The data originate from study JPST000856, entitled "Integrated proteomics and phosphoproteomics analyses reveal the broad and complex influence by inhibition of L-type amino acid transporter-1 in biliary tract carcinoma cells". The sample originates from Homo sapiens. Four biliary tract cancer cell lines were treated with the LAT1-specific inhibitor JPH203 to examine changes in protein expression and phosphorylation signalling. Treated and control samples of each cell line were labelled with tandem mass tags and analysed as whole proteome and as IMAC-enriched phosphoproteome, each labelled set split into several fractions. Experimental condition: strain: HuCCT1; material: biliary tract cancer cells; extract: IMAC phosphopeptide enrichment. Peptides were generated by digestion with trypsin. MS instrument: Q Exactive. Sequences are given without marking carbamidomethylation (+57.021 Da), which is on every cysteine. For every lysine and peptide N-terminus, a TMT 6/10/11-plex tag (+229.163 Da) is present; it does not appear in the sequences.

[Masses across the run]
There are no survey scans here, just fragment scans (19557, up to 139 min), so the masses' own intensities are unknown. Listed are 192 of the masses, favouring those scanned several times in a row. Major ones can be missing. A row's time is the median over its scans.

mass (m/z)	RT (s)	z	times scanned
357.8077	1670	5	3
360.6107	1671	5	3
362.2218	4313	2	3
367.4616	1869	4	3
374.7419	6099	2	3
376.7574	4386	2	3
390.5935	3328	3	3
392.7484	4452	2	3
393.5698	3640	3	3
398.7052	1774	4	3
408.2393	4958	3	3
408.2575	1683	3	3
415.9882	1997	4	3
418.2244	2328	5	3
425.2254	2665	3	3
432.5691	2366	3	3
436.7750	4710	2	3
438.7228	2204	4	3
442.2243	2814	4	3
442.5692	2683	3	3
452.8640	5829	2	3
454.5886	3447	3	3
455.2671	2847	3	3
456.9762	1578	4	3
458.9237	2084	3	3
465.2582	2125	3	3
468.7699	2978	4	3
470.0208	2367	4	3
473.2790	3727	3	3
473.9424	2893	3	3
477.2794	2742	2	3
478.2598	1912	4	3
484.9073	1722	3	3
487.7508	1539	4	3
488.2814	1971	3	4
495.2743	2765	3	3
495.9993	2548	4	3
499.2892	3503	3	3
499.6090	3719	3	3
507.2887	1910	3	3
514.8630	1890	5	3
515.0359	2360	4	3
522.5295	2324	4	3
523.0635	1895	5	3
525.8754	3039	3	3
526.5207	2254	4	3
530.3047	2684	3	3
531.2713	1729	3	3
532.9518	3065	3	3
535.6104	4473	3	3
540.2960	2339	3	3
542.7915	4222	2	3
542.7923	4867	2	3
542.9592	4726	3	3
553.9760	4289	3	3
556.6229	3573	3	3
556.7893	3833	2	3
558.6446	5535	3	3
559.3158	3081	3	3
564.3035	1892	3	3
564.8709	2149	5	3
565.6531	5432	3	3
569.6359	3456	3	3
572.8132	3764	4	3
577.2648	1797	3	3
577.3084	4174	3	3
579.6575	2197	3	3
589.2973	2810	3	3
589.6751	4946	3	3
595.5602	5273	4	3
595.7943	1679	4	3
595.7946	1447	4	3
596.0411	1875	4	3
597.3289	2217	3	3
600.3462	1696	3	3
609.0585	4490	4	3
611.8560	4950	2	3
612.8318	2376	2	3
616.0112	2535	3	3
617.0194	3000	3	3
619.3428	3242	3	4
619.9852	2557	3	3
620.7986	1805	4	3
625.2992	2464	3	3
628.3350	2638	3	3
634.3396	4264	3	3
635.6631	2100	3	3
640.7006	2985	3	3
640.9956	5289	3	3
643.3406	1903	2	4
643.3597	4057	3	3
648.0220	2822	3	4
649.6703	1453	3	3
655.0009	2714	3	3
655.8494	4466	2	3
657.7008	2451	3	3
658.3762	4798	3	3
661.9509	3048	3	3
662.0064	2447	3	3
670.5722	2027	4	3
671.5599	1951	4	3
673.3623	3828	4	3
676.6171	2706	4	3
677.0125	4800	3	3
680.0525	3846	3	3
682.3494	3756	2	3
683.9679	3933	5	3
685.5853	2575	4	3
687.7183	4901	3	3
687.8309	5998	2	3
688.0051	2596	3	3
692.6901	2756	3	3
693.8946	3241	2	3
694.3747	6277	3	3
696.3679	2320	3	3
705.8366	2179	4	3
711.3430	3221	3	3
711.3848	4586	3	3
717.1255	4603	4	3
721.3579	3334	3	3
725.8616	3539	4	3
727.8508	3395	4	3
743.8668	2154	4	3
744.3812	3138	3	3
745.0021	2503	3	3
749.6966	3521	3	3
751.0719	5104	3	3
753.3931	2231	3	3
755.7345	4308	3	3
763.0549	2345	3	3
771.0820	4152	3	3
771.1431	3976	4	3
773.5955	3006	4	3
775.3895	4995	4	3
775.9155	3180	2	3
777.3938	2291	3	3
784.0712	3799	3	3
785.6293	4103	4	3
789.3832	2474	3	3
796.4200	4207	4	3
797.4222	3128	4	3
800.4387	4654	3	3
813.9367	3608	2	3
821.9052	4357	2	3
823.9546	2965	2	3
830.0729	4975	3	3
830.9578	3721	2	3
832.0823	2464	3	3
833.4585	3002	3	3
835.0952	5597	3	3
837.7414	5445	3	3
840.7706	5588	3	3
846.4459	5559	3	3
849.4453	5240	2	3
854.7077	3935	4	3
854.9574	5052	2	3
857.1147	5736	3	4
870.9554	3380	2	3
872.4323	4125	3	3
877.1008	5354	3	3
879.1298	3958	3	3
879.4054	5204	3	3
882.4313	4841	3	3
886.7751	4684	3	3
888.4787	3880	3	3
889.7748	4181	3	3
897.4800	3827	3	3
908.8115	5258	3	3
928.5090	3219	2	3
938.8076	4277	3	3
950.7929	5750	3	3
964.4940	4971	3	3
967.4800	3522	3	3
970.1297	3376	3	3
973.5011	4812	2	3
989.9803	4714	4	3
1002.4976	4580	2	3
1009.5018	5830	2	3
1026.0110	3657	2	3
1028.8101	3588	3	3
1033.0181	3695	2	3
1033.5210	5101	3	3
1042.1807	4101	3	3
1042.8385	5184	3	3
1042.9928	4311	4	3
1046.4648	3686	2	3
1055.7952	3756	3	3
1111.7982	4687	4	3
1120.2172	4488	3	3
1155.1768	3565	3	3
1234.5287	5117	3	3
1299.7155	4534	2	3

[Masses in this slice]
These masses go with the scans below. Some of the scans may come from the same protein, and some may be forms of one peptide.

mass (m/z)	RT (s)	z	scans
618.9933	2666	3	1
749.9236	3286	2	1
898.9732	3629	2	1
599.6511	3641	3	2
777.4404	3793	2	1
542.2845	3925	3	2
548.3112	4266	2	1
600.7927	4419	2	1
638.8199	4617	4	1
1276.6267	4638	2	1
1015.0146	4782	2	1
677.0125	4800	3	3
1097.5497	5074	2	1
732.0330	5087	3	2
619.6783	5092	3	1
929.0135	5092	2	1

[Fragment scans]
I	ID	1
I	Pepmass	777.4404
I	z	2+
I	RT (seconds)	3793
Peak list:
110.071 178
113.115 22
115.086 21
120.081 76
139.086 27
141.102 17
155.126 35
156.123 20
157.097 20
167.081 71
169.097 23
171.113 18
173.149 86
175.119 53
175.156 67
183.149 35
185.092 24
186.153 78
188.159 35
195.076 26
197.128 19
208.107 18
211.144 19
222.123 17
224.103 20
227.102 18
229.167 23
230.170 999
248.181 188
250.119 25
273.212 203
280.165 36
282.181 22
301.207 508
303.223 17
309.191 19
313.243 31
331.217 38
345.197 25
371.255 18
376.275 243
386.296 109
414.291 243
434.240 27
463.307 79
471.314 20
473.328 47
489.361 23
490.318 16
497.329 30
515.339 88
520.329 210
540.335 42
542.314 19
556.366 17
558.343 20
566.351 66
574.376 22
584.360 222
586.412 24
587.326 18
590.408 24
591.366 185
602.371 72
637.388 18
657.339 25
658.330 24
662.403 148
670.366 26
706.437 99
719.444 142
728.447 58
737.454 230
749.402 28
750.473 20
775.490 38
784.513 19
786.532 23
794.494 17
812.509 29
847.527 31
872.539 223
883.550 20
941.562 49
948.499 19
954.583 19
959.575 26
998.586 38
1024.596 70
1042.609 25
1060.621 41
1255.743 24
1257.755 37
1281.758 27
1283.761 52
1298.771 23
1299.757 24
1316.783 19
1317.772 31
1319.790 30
Marked peaks: 376.275 (y1 +K); 463.307 (y2 +S); 520.329 (y3 +G); 591.366 (y4 +A); 662.403 (y5 +A); 775.490 (y6 +L); 872.539 (y7 +P); 301.207 (b1 +A); 414.291 (b2 +I); 515.339 (b3 +T); 941.562 (y8-H3PO4); 1042.609 (y9-H3PO4); 497.329 (b3-H2O); 584.360 (b4-H3PO4); 794.494 (b6-H3PO4); 273.212 (a1); 386.296 (a2); 728.447 (prec-H3PO4²⁺); 282.181 (internal PLA); 230.170 (intact tag)
Ranked matches:
1. AITS(ph)PLAAGSK	99%

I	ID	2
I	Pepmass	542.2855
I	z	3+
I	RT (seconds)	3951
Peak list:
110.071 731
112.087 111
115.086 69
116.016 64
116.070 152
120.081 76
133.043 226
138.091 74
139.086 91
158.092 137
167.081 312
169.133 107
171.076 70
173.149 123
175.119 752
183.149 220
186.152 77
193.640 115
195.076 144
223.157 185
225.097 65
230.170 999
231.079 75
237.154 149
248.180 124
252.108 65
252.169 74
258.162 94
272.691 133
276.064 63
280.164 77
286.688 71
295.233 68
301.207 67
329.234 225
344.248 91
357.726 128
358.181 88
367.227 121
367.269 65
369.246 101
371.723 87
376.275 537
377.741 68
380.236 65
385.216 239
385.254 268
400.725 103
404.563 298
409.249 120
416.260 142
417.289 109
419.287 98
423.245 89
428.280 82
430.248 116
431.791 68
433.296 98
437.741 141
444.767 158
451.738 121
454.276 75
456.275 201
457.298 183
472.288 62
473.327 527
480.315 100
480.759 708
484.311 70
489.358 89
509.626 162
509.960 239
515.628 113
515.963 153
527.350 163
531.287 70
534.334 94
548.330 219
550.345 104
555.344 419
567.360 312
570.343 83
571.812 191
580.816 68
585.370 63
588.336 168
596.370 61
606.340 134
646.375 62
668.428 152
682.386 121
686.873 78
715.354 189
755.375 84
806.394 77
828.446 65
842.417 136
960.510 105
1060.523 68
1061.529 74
Marked peaks: 175.119 (y1 +R); 385.254 (y3 +PL); 193.640 (b1²⁺ +R); 237.154 (b2²⁺ +S); 286.688 (b3²⁺ +V); 423.245 (b5²⁺ +IC); 960.510 (b6 +D); 480.759 (b6²⁺); 158.092 (y1-NH3); 454.276 (y4-H3PO4); 567.360 (y5-H3PO4); 682.386 (y6-H3PO4); 842.417 (y7-H3PO4); 456.275 (b2-NH3); 555.344 (b3-NH3); 668.428 (b4-NH3); 571.812 (b8-H3PO4²⁺); 509.626 (prec-H3PO4³⁺); 112.087 (R-NH3 immonium); 133.043 (C(cam) immonium); 230.170 (intact tag); 509.960 (prec-H3PO4³⁺ 13C)
Ranked matches:
1. RSVICDIS(ph)PLR	99%

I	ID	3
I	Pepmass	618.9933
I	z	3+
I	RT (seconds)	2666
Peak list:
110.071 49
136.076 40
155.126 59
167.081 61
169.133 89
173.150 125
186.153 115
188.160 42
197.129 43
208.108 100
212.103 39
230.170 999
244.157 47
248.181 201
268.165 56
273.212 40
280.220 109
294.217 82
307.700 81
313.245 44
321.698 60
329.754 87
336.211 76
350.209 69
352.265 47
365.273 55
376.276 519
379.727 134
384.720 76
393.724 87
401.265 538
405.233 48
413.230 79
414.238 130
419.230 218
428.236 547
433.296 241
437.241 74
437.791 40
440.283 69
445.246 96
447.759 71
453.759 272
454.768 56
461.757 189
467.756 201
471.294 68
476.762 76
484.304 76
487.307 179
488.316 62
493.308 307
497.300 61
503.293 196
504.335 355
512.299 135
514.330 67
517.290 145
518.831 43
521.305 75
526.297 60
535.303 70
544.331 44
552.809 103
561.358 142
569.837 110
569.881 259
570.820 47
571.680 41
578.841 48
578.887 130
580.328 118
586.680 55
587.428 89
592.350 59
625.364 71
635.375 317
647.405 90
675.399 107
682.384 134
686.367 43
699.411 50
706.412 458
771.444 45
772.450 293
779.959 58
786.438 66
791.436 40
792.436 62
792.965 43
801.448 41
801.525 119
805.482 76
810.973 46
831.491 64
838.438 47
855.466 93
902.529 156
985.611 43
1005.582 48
Marked peaks: 376.276 (y1 +K); 504.335 (y2 +Q); 635.375 (y3 +M); 706.412 (y4 +A); 805.482 (y5 +V); 902.529 (y6 +P); 514.330 (b3 +ARG); 321.698 (b4²⁺ +Q); 699.411 (b5 +G); 350.209 (b5²⁺); 786.438 (b6 +S); 393.724 (b6²⁺); 487.307 (y2-NH3); 244.157 (y2-NH3²⁺); 440.283 (b2-NH3); 497.300 (b3-NH3); 625.364 (b4-NH3); 682.384 (b5-NH3); 384.720 (b6-H2O²⁺); 855.466 (b7-H3PO4); 428.236 (b7-H3PO4²⁺); 476.762 (b8-H3PO4²⁺); 526.297 (b9-H3PO4²⁺); 273.212 (a1); 268.165 (internal PVA); 230.170 (intact tag)
Ranked matches:
1. ARGQGSS(ph)PVAMQK	95%

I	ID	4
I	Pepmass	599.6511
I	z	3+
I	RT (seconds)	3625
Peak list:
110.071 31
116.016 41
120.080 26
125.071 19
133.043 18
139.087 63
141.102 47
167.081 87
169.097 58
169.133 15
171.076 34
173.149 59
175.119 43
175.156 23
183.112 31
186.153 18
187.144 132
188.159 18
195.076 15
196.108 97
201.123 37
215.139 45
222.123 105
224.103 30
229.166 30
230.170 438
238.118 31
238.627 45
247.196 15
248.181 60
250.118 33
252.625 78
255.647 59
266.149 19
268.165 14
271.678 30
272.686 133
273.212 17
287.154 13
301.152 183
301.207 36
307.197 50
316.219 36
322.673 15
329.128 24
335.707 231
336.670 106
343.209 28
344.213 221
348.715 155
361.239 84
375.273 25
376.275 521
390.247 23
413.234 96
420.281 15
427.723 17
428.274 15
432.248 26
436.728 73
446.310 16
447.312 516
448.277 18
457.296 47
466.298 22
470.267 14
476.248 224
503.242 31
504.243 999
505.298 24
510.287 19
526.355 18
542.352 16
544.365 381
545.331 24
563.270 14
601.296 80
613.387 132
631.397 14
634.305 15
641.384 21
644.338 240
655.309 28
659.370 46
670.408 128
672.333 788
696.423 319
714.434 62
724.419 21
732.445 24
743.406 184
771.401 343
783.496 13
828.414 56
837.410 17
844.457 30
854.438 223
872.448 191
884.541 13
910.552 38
Marked peaks: 376.275 (y1 +K); 447.312 (y2 +A); 544.365 (y3 +P); 272.686 (y3²⁺); 344.213 (b1 +N); 504.243 (b2 +C); 601.296 (b3 +P); 672.333 (b4 +A); 771.401 (b5 +V); 872.448 (b6 +T); 526.355 (y3-H2O); 613.387 (y4-H3PO4); 307.197 (y4-H3PO4²⁺); 714.434 (y5-H3PO4); 655.309 (b4-NH3); 854.438 (b6-H2O); 316.219 (a1); 476.248 (a2); 644.338 (a4); 743.406 (a5); 844.457 (a6); 141.102 (internal PA-CO); 169.097 (internal PA); 183.112 (internal VT-H2O); 187.144 (internal TL-CO); 201.123 (internal VT); 215.139 (internal TL); 268.165 (internal PAV); 329.128 (internal CPA); 133.043 (C(cam) immonium); 230.170 (intact tag)
Ranked matches:
1. NCPAVTLTS(ph)PAK	80%
2. NCPAVTLT(ph)SPAK	15%
Positional isomers that this scan does not fully resolve.

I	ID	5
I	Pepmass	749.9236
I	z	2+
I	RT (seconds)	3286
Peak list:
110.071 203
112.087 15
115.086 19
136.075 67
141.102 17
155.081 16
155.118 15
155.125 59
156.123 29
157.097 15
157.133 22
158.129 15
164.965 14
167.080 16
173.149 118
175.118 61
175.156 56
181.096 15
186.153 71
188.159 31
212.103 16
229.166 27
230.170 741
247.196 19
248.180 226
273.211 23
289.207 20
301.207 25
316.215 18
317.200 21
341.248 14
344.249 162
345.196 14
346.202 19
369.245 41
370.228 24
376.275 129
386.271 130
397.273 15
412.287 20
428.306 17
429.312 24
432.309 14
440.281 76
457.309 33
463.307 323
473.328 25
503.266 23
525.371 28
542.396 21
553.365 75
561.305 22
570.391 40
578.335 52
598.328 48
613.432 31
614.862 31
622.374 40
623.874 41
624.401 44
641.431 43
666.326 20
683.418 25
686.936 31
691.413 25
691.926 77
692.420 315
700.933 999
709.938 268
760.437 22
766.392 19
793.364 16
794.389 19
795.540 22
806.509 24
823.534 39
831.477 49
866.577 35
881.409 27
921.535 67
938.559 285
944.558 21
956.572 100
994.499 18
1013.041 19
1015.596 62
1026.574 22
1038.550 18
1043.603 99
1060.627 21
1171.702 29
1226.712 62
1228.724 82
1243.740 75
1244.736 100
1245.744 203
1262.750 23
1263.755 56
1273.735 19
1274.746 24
Marked peaks: 376.275 (y1 +K); 463.307 (y2 +S); 578.335 (y3 +D); 691.413 (y4 +I); 386.271 (b1 +R); 457.309 (b2 +A); 570.391 (b3 +L); 641.431 (b4 +A); 561.305 (y3-NH3); 760.437 (y5-H3PO4); 831.477 (y6-H3PO4); 944.558 (y7-H3PO4); 1015.596 (y8-H3PO4); 440.281 (b2-NH3); 553.365 (b3-NH3); 624.401 (b4-NH3); 823.534 (b6-H3PO4); 938.559 (b7-H3PO4); 429.312 (a2); 542.396 (a3); 613.432 (a4); 700.933 (prec-H3PO4²⁺); 112.087 (R-NH3 immonium); 230.170 (intact tag)
Ranked matches:
1. RALAS(ph)IDSK	99%

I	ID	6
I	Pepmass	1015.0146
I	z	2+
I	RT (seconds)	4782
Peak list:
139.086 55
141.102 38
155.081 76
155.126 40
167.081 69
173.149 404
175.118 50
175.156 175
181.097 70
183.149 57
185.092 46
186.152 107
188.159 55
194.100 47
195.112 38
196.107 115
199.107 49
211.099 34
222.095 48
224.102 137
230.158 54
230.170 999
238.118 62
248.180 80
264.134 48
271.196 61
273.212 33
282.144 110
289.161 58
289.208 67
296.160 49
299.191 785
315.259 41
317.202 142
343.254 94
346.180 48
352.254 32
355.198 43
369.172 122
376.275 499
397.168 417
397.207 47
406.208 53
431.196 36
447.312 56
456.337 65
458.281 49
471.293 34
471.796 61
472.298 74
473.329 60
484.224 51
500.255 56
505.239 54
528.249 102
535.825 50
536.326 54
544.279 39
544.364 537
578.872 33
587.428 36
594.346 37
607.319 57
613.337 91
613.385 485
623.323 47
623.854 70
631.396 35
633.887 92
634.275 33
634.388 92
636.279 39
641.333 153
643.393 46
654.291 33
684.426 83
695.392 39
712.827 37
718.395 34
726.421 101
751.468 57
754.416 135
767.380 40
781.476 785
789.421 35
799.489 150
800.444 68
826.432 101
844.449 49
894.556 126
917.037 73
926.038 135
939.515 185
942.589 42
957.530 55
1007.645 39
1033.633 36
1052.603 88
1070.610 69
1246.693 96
Marked peaks: 376.275 (y1 +K); 447.312 (y2 +A); 544.364 (y3 +P); 397.168 (b1 +S(ph)); 613.385 (y4-H3PO4); 684.426 (y5-H3PO4); 781.476 (y6-H3PO4); 894.556 (y7-H3PO4); 1007.645 (y8-H3PO4); 594.346 (b4-H3PO4); 695.392 (b5-H3PO4); 826.432 (b6-H3PO4); 939.515 (b7-H3PO4); 1052.603 (b8-H3PO4); 369.172 (a1); 296.160 (internal PPT); 346.180 (internal TML); 397.207 (internal PPTT); 431.196 (internal PTTM); 528.249 (internal PPTTM); 544.279 (internal PTTML); 641.333 (internal PPTTML); 230.170 (intact tag)
Ranked matches:
1. S(ph)PPTTMLLPAS(ph)PAK	60%
2. SPPTT(ph)MLLPAS(ph)PAK	20%
3. SPPT(ph)TMLLPAS(ph)PAK	15%
Positional isomers that this scan does not fully resolve.

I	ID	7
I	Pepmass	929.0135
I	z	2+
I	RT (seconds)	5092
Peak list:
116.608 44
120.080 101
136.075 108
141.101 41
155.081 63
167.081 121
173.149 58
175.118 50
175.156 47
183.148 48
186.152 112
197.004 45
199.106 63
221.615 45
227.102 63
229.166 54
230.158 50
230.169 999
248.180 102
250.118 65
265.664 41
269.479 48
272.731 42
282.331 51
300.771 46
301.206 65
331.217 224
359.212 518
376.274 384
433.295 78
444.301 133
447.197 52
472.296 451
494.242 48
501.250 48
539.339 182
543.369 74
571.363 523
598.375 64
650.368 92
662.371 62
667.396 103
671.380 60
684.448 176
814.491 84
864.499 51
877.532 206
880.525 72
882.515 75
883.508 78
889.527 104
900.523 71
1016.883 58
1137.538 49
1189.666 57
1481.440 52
Marked peaks: 376.274 (y1 +K); 539.339 (y2 +Y); 667.396 (y3 +Q); 877.532 (y5 +PL); 359.212 (b1 +E); 472.296 (b2 +L); 571.363 (b3 +V); 684.448 (b4 +I); 650.368 (y3-NH3); 882.515 (b6-H3PO4); 331.217 (a1); 444.301 (a2); 543.369 (a3); 136.075 (Y immonium); 230.169 (intact tag)
Ranked matches:
1. ELVIES(ph)PLQYK	99%

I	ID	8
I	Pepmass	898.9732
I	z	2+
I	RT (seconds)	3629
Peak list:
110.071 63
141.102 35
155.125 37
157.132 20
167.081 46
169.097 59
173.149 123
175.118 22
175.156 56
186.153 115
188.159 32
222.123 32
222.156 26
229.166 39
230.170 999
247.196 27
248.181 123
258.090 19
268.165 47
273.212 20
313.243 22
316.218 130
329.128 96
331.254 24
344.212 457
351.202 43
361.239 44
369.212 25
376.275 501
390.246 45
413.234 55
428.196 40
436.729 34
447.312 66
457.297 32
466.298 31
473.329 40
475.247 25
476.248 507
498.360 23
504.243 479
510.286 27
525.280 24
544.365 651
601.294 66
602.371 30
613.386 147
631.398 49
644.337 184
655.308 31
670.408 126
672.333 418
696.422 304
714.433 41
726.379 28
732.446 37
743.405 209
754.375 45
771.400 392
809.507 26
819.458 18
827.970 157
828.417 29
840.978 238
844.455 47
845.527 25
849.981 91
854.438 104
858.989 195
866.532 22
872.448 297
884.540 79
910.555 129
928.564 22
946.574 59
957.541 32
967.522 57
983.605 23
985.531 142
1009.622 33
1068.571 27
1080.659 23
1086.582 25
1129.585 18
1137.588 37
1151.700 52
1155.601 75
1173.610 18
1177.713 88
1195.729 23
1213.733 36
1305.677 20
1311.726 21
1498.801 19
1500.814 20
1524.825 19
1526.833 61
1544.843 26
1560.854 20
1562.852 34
Marked peaks: 376.275 (y1 +K); 447.312 (y2 +A); 544.365 (y3 +P); 344.212 (b1 +N); 504.243 (b2 +C); 601.294 (b3 +P); 672.333 (b4 +A); 771.400 (b5 +V); 872.448 (b6 +T); 985.531 (b7 +L); 1086.582 (b8 +T); 613.386 (y4-H3PO4); 714.433 (y5-H3PO4); 928.564 (y7-H3PO4); 1195.729 (y10-H3PO4); 655.308 (b4-NH3); 754.375 (b5-NH3); 854.438 (b6-H2O); 967.522 (b7-H2O); 1068.571 (b8-H2O); 1155.601 (b9-H3PO4); 316.218 (a1); 476.248 (a2); 644.337 (a4); 743.405 (a5); 844.455 (a6); 957.541 (a7); 849.981 (prec-H3PO4²⁺); 141.102 (internal PA-CO); 169.097 (internal PA); 258.090 (internal CP); 268.165 (internal PAV); 329.128 (internal CPA); 369.212 (internal PAVT); 428.196 (internal CPAV); 230.170 (intact tag)
Ranked matches:
1. NCPAVTLTS(ph)PAK	90%
2. NCPAVTLT(ph)SPAK	5%
Positional isomers that this scan does not fully resolve.

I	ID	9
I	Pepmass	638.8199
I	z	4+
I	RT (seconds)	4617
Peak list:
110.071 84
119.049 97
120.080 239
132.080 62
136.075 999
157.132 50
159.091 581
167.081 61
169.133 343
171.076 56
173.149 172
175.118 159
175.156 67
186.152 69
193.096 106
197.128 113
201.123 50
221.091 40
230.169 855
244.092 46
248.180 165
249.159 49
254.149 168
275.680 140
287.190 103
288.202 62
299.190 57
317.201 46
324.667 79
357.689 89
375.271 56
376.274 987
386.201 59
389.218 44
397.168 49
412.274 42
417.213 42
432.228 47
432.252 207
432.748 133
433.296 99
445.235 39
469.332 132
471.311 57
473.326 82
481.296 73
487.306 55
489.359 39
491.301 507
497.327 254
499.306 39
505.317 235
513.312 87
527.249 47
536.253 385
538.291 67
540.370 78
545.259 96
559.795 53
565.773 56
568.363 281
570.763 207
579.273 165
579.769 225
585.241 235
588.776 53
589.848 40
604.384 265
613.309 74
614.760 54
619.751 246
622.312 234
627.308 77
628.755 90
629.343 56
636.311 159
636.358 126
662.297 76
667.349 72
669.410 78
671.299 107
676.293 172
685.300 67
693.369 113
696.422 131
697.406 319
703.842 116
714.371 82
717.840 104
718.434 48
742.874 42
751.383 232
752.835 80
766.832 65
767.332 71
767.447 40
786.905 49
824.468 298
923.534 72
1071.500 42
Marked peaks: 376.274 (y1 +K); 491.301 (y2 +D); 604.384 (y3 +L); 767.447 (y4 +Y); 824.468 (y5 +G); 923.534 (y6 +V); 317.201 (b1 +S); 432.228 (b2 +D); 585.241 (b9²⁺); 628.755 (b10²⁺ +S); 685.300 (b11²⁺ +L); 766.832 (b12²⁺ +Y); 714.371 (b5-H3PO4); 357.689 (b5-H3PO4²⁺); 386.201 (b6-H3PO4²⁺); 1071.500 (b9-H3PO4); 536.253 (b9-H3PO4²⁺); 579.769 (b10-H3PO4²⁺); 619.751 (b10-H2O²⁺); 636.311 (b11-H3PO4²⁺); 676.293 (b11-H2O²⁺); 717.840 (b12-H3PO4²⁺); 254.149 (internal PVG); 417.213 (internal YPVG); 136.075 (Y immonium); 230.169 (intact tag); 767.332 (b12²⁺ 13C)
Ranked matches:
1. SDRGS(ph)GQGDSLYPVGYLDK	85%
2. anything else	15%

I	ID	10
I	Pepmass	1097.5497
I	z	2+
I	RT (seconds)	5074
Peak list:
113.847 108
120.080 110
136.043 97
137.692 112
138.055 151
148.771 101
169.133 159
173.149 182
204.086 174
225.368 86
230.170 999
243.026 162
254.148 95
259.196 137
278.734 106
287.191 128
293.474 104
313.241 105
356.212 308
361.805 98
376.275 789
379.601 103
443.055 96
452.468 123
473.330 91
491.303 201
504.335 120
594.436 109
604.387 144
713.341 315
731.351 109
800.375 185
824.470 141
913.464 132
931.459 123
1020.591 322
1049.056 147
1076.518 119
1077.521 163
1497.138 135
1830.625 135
Relative to scan 9, this peptide measures about 358.17 Da lighter. Recurring here: that scan's y1, y2, y3 and y5.
Marked peaks: 376.275 (y1 +K); 491.303 (y2 +D); 604.387 (y3 +L); 824.470 (y5 +GY); 1020.591 (y7 +PV); 287.191 (b1 +G); 731.351 (b6); 356.212 (b2-H2O); 713.341 (b6-H2O); 800.375 (b7-H3PO4); 913.464 (b8-H3PO4); 1076.518 (b9-H3PO4); 259.196 (a1); 254.148 (internal PVG); 230.170 (intact tag)
Ranked matches:
1. GSGQGDS(ph)LYPVGYLDK	70%
2. GS(ph)GQGDSLYPVGYLDK	25%
Positional isomers that this scan does not fully resolve.

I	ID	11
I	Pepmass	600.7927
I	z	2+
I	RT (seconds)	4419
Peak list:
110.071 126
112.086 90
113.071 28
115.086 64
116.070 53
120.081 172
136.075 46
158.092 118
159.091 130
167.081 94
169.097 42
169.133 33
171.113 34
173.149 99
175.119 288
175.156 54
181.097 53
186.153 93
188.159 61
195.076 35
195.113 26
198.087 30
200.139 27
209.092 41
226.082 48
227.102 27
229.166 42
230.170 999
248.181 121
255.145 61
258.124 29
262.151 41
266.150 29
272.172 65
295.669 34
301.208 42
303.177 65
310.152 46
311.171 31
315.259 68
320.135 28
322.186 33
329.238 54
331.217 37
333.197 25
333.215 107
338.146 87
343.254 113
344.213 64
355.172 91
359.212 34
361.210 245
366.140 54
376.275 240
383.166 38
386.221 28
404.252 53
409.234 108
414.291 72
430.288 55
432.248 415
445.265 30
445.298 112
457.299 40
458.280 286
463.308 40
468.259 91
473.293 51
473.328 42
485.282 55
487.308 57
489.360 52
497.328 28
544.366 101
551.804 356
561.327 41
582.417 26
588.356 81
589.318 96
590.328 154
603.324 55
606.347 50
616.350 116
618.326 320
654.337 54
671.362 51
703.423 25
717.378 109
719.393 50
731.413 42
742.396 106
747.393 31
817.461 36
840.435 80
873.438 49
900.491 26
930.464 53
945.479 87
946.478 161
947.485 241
Marked peaks: 175.119 (y1 +R); 303.177 (y2 +Q); 361.210 (b1 +M); 432.248 (b2 +A); 618.326 (b3 +W); 731.413 (b4 +L); 158.092 (y1-NH3); 485.282 (y4-H3PO4); 671.362 (y5-H3PO4); 742.396 (y6-H3PO4); 333.215 (a1); 404.252 (a2); 590.328 (a3); 551.804 (prec-H3PO4²⁺); 112.086 (R-NH3 immonium); 159.091 (W immonium); 230.170 (intact tag)
Ranked matches:
1. MAWLS(ph)QR	99%

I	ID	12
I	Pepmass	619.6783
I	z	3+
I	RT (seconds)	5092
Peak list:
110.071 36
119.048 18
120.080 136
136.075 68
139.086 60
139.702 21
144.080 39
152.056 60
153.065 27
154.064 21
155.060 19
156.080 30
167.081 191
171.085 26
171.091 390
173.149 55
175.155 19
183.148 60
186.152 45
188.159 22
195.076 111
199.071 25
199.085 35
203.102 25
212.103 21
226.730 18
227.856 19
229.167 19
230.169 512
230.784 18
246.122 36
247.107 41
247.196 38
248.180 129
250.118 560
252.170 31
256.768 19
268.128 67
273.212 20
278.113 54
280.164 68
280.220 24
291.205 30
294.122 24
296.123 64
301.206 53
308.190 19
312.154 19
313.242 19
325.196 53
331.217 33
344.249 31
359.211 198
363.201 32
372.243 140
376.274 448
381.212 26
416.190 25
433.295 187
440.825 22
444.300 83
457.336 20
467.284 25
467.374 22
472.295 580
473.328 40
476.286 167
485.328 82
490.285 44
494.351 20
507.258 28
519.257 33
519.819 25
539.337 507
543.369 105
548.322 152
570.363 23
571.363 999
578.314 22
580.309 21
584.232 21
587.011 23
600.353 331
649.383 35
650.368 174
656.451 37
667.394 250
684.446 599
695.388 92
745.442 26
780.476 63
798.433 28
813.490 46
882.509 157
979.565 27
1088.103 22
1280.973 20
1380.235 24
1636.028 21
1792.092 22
The same neutral mass as scan 7, in a different charge state and at about the same time. Recurring here: that scan's b1, b2, b3, b4, y1, y2 and y3.
Marked peaks: 376.274 (y1 +K); 539.337 (y2 +Y); 667.394 (y3 +Q); 780.476 (y4 +L); 359.211 (b1 +E); 472.295 (b2 +L); 571.363 (b3 +V); 684.446 (b4 +I); 813.490 (b5 +E); 649.383 (y3-H2O); 650.368 (y3-NH3); 882.509 (b6-H3PO4); 979.565 (b7-H3PO4); 331.217 (a1); 444.300 (a2); 543.369 (a3); 656.451 (a4); 587.011 (prec-H3PO4³⁺); 136.075 (Y immonium); 230.169 (intact tag)
Ranked matches:
1. ELVIES(ph)PLQYK	99%

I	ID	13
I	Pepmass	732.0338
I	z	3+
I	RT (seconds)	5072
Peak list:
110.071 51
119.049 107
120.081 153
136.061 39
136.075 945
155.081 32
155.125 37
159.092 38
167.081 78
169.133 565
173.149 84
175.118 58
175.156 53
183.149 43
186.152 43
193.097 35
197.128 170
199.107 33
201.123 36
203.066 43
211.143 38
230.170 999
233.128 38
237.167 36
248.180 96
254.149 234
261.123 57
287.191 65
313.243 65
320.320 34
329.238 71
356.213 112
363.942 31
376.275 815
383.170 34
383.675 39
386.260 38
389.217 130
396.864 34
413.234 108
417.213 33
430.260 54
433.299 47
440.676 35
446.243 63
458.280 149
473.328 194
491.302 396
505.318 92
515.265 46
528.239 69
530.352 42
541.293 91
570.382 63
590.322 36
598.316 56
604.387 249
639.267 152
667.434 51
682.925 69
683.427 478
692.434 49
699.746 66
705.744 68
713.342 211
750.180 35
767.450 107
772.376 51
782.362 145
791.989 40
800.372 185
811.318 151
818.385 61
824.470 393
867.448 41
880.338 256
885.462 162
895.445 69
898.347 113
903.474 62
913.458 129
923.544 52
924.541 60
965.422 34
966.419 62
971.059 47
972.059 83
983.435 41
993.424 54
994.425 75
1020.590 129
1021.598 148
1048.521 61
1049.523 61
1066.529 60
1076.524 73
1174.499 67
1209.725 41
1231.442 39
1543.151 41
Compared with scan 9, the neutral mass is about 358.17 Da lighter. Recurring here: that scan's y1, y2, y3, y4, y5 and y6.
Marked peaks: 376.275 (y1 +K); 491.302 (y2 +D); 604.387 (y3 +L); 767.450 (y4 +Y); 824.470 (y5 +G); 923.544 (y6 +V); 1020.590 (y7 +P); 287.191 (b1 +G); 639.267 (b4 +S(ph)GQ); 811.318 (b6 +GD); 898.347 (b7 +S); 1174.499 (b9 +LY); 356.213 (b2-H3PO4); 413.234 (b3-H3PO4); 541.293 (b4-H3PO4); 598.316 (b5-H3PO4); 713.342 (b6-H3PO4); 800.372 (b7-H3PO4); 880.338 (b7-H2O); 913.458 (b8-H3PO4); 993.424 (b8-H2O); 1076.524 (b9-H3PO4); 169.133 (internal PV-CO); 197.128 (internal PV); 201.123 (internal SL); 203.066 (internal DS); 233.128 (internal YP-CO); 254.149 (internal PVG); 261.123 (internal YP); 417.213 (internal YPVG); 136.075 (Y immonium); 230.170 (intact tag); 924.541 (y6 13C); 1021.598 (y7 13C)
Ranked matches:
1. GS(ph)GQGDSLYPVGYLDK	99%

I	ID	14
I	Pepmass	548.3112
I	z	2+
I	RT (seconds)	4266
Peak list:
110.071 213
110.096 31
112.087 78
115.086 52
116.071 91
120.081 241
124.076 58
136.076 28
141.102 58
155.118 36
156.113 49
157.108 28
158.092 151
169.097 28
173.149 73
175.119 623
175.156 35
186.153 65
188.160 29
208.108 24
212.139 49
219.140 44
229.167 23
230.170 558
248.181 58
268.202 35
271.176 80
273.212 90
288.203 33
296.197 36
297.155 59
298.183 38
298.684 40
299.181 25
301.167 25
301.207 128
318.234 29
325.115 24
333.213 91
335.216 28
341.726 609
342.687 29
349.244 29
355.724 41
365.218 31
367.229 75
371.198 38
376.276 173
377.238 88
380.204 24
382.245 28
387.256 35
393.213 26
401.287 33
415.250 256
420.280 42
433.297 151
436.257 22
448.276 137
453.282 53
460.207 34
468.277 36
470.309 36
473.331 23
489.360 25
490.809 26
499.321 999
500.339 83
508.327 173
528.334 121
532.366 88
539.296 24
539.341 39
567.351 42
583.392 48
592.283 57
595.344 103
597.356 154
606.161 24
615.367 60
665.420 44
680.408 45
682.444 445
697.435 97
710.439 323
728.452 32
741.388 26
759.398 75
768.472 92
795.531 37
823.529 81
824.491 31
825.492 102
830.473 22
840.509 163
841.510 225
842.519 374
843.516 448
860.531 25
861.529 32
Marked peaks: 175.119 (y1 +R); 288.203 (y2 +L); 401.287 (y3 +L); 301.207 (b1 +A); 415.250 (b2 +N); 528.334 (b3 +L); 157.108 (y1-H2O); 158.092 (y1-NH3); 271.176 (y2-NH3); 470.309 (y4-H3PO4); 583.392 (y5-H3PO4); 697.435 (y6-H3PO4); 597.356 (b4-H3PO4); 710.439 (b5-H3PO4); 823.529 (b6-H3PO4); 273.212 (a1); 387.256 (a2); 500.339 (a3); 499.321 (prec-H3PO4²⁺); 112.087 (R-NH3 immonium); 230.170 (intact tag)
Ranked matches:
1. ANLS(ph)LLR	99%

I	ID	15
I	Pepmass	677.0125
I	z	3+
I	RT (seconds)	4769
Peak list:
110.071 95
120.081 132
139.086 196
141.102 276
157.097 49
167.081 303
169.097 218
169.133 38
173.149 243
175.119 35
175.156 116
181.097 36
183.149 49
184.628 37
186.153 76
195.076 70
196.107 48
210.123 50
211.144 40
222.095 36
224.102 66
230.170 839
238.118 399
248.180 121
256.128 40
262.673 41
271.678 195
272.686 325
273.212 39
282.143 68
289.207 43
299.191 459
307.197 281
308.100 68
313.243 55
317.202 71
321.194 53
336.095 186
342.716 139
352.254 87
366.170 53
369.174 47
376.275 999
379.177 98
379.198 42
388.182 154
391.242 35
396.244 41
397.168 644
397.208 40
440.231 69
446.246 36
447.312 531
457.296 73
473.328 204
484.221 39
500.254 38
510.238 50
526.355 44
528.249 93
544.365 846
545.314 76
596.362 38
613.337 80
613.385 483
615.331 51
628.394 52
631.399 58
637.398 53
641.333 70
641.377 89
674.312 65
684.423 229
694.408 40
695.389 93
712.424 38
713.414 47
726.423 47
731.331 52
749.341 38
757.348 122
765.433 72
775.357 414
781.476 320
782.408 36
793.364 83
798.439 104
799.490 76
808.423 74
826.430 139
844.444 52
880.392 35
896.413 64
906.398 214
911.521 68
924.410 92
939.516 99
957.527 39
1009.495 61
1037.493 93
Marked peaks: 376.275 (y1 +K); 447.312 (y2 +A); 544.365 (y3 +P); 272.686 (y3²⁺); 782.408 (y5 +AS(ph)); 440.231 (y6²⁺ +P); 397.168 (b1 +S(ph)); 793.364 (b5); 924.410 (b6 +M); 1037.493 (b7 +L); 526.355 (y3-H2O); 613.385 (y4-H3PO4); 307.197 (y4-H3PO4²⁺); 684.423 (y5-H3PO4); 342.716 (y5-H3PO4²⁺); 781.476 (y6-H3PO4); 391.242 (y6-H3PO4²⁺); 808.423 (y13-NH3²⁺); 396.244 (b2-H3PO4); 674.312 (b4-H2O); 695.389 (b5-H3PO4); 775.357 (b5-H2O); 826.430 (b6-H3PO4); 906.398 (b6-H2O); 939.516 (b7-H3PO4); 369.174 (a1); 896.413 (a6); 1009.495 (a7); 141.102 (internal PA-CO); 169.097 (internal PA); 183.149 (internal LP-CO); 211.144 (internal LP); 336.095 (internal PAS(ph)); 397.208 (internal PPTT); 528.249 (internal PPTTM); 641.333 (internal PPTTML); 230.170 (intact tag)
Ranked matches:
1. S(ph)PPTTMLLPAS(ph)PAK	95%

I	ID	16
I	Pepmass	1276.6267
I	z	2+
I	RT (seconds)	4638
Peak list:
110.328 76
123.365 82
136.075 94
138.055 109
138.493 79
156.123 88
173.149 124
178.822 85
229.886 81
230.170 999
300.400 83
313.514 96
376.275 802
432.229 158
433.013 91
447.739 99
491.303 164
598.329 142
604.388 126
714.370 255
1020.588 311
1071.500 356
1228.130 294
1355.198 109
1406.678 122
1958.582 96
The same neutral mass as scan 9, at another charge and at about the same time. The peaks in common include scan 9's b2, y1, y2 and y3.
Marked peaks: 376.275 (y1 +K); 491.303 (y2 +D); 604.388 (y3 +L); 1020.588 (y7); 432.229 (b2 +SD); 714.370 (b5-H3PO4); 1071.500 (b9-H3PO4); 136.075 (Y immonium); 230.170 (intact tag)
Ranked matches:
1. SDRGS(ph)GQGDSLYPVGYLDK	80%
2. SDRGSGQGDS(ph)LYPVGYLDK	5%
3. anything else	15%
Positional isomers that this scan does not fully resolve.

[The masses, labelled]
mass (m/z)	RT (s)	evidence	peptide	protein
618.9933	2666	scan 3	ARGQGSS(ph)PVAMQK	VCL
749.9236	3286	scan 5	RALAS(ph)IDSK	VCL
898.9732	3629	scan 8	NCPAVTLTS(ph)PAK (site uncertain)	TCF20
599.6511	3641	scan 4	NCPAVTLTS(ph)PAK (site uncertain)	TCF20
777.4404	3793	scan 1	AITS(ph)PLAAGSK	HMGXB4
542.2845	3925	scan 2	RSVICDIS(ph)PLR	TCF20
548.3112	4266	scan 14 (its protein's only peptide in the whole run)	ANLS(ph)LLR	SFPQ (rests on one peptide)
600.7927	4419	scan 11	MAWLS(ph)QR	MACC1
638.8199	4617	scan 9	SDRGS(ph)GQGDSLYPVGYLDK	EMC4
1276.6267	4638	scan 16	SDRGS(ph)GQGDSLYPVGYLDK (site uncertain)	EMC4
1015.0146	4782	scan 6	S(ph)PPTTMLLPAS(ph)PAK (site uncertain)	HMGXB4
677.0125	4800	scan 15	S(ph)PPTTMLLPAS(ph)PAK	HMGXB4
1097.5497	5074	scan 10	GSGQGDS(ph)LYPVGYLDK (site uncertain)	EMC4
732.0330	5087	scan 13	GS(ph)GQGDSLYPVGYLDK	EMC4
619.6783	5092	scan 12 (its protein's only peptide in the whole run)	ELVIES(ph)PLQYK	DOCK9 (or a close relative) (rests on one peptide)
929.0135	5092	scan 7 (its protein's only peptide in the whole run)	ELVIES(ph)PLQYK	DOCK9 (or a close relative) (rests on one peptide)

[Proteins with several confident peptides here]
- Scans 1, 6 and 15: 2 peptides of HMG domain-containing protein 4 (HMGXB4, Q9UGU5). These scans cover residues 115-125 and 502-515 of its 601 residues.
- Scans 2, 4 and 8: 2 peptides of Transcription factor 20 (TCF20, Q9UGU0). These scans cover residues 864-874 and 1327-1338 of its 1960 residues.
- Scans 3 and 5: 2 peptides of Vinculin (VCL, P18206). These scans cover residues 268-276 and 340-352 of its 1134 residues.
- Scans 9, 10, 13 and 16: 2 peptides of ER membrane protein complex subunit 4 (EMC4, Q5J8M3). These scans cover residues 32-50 of its 183 residues.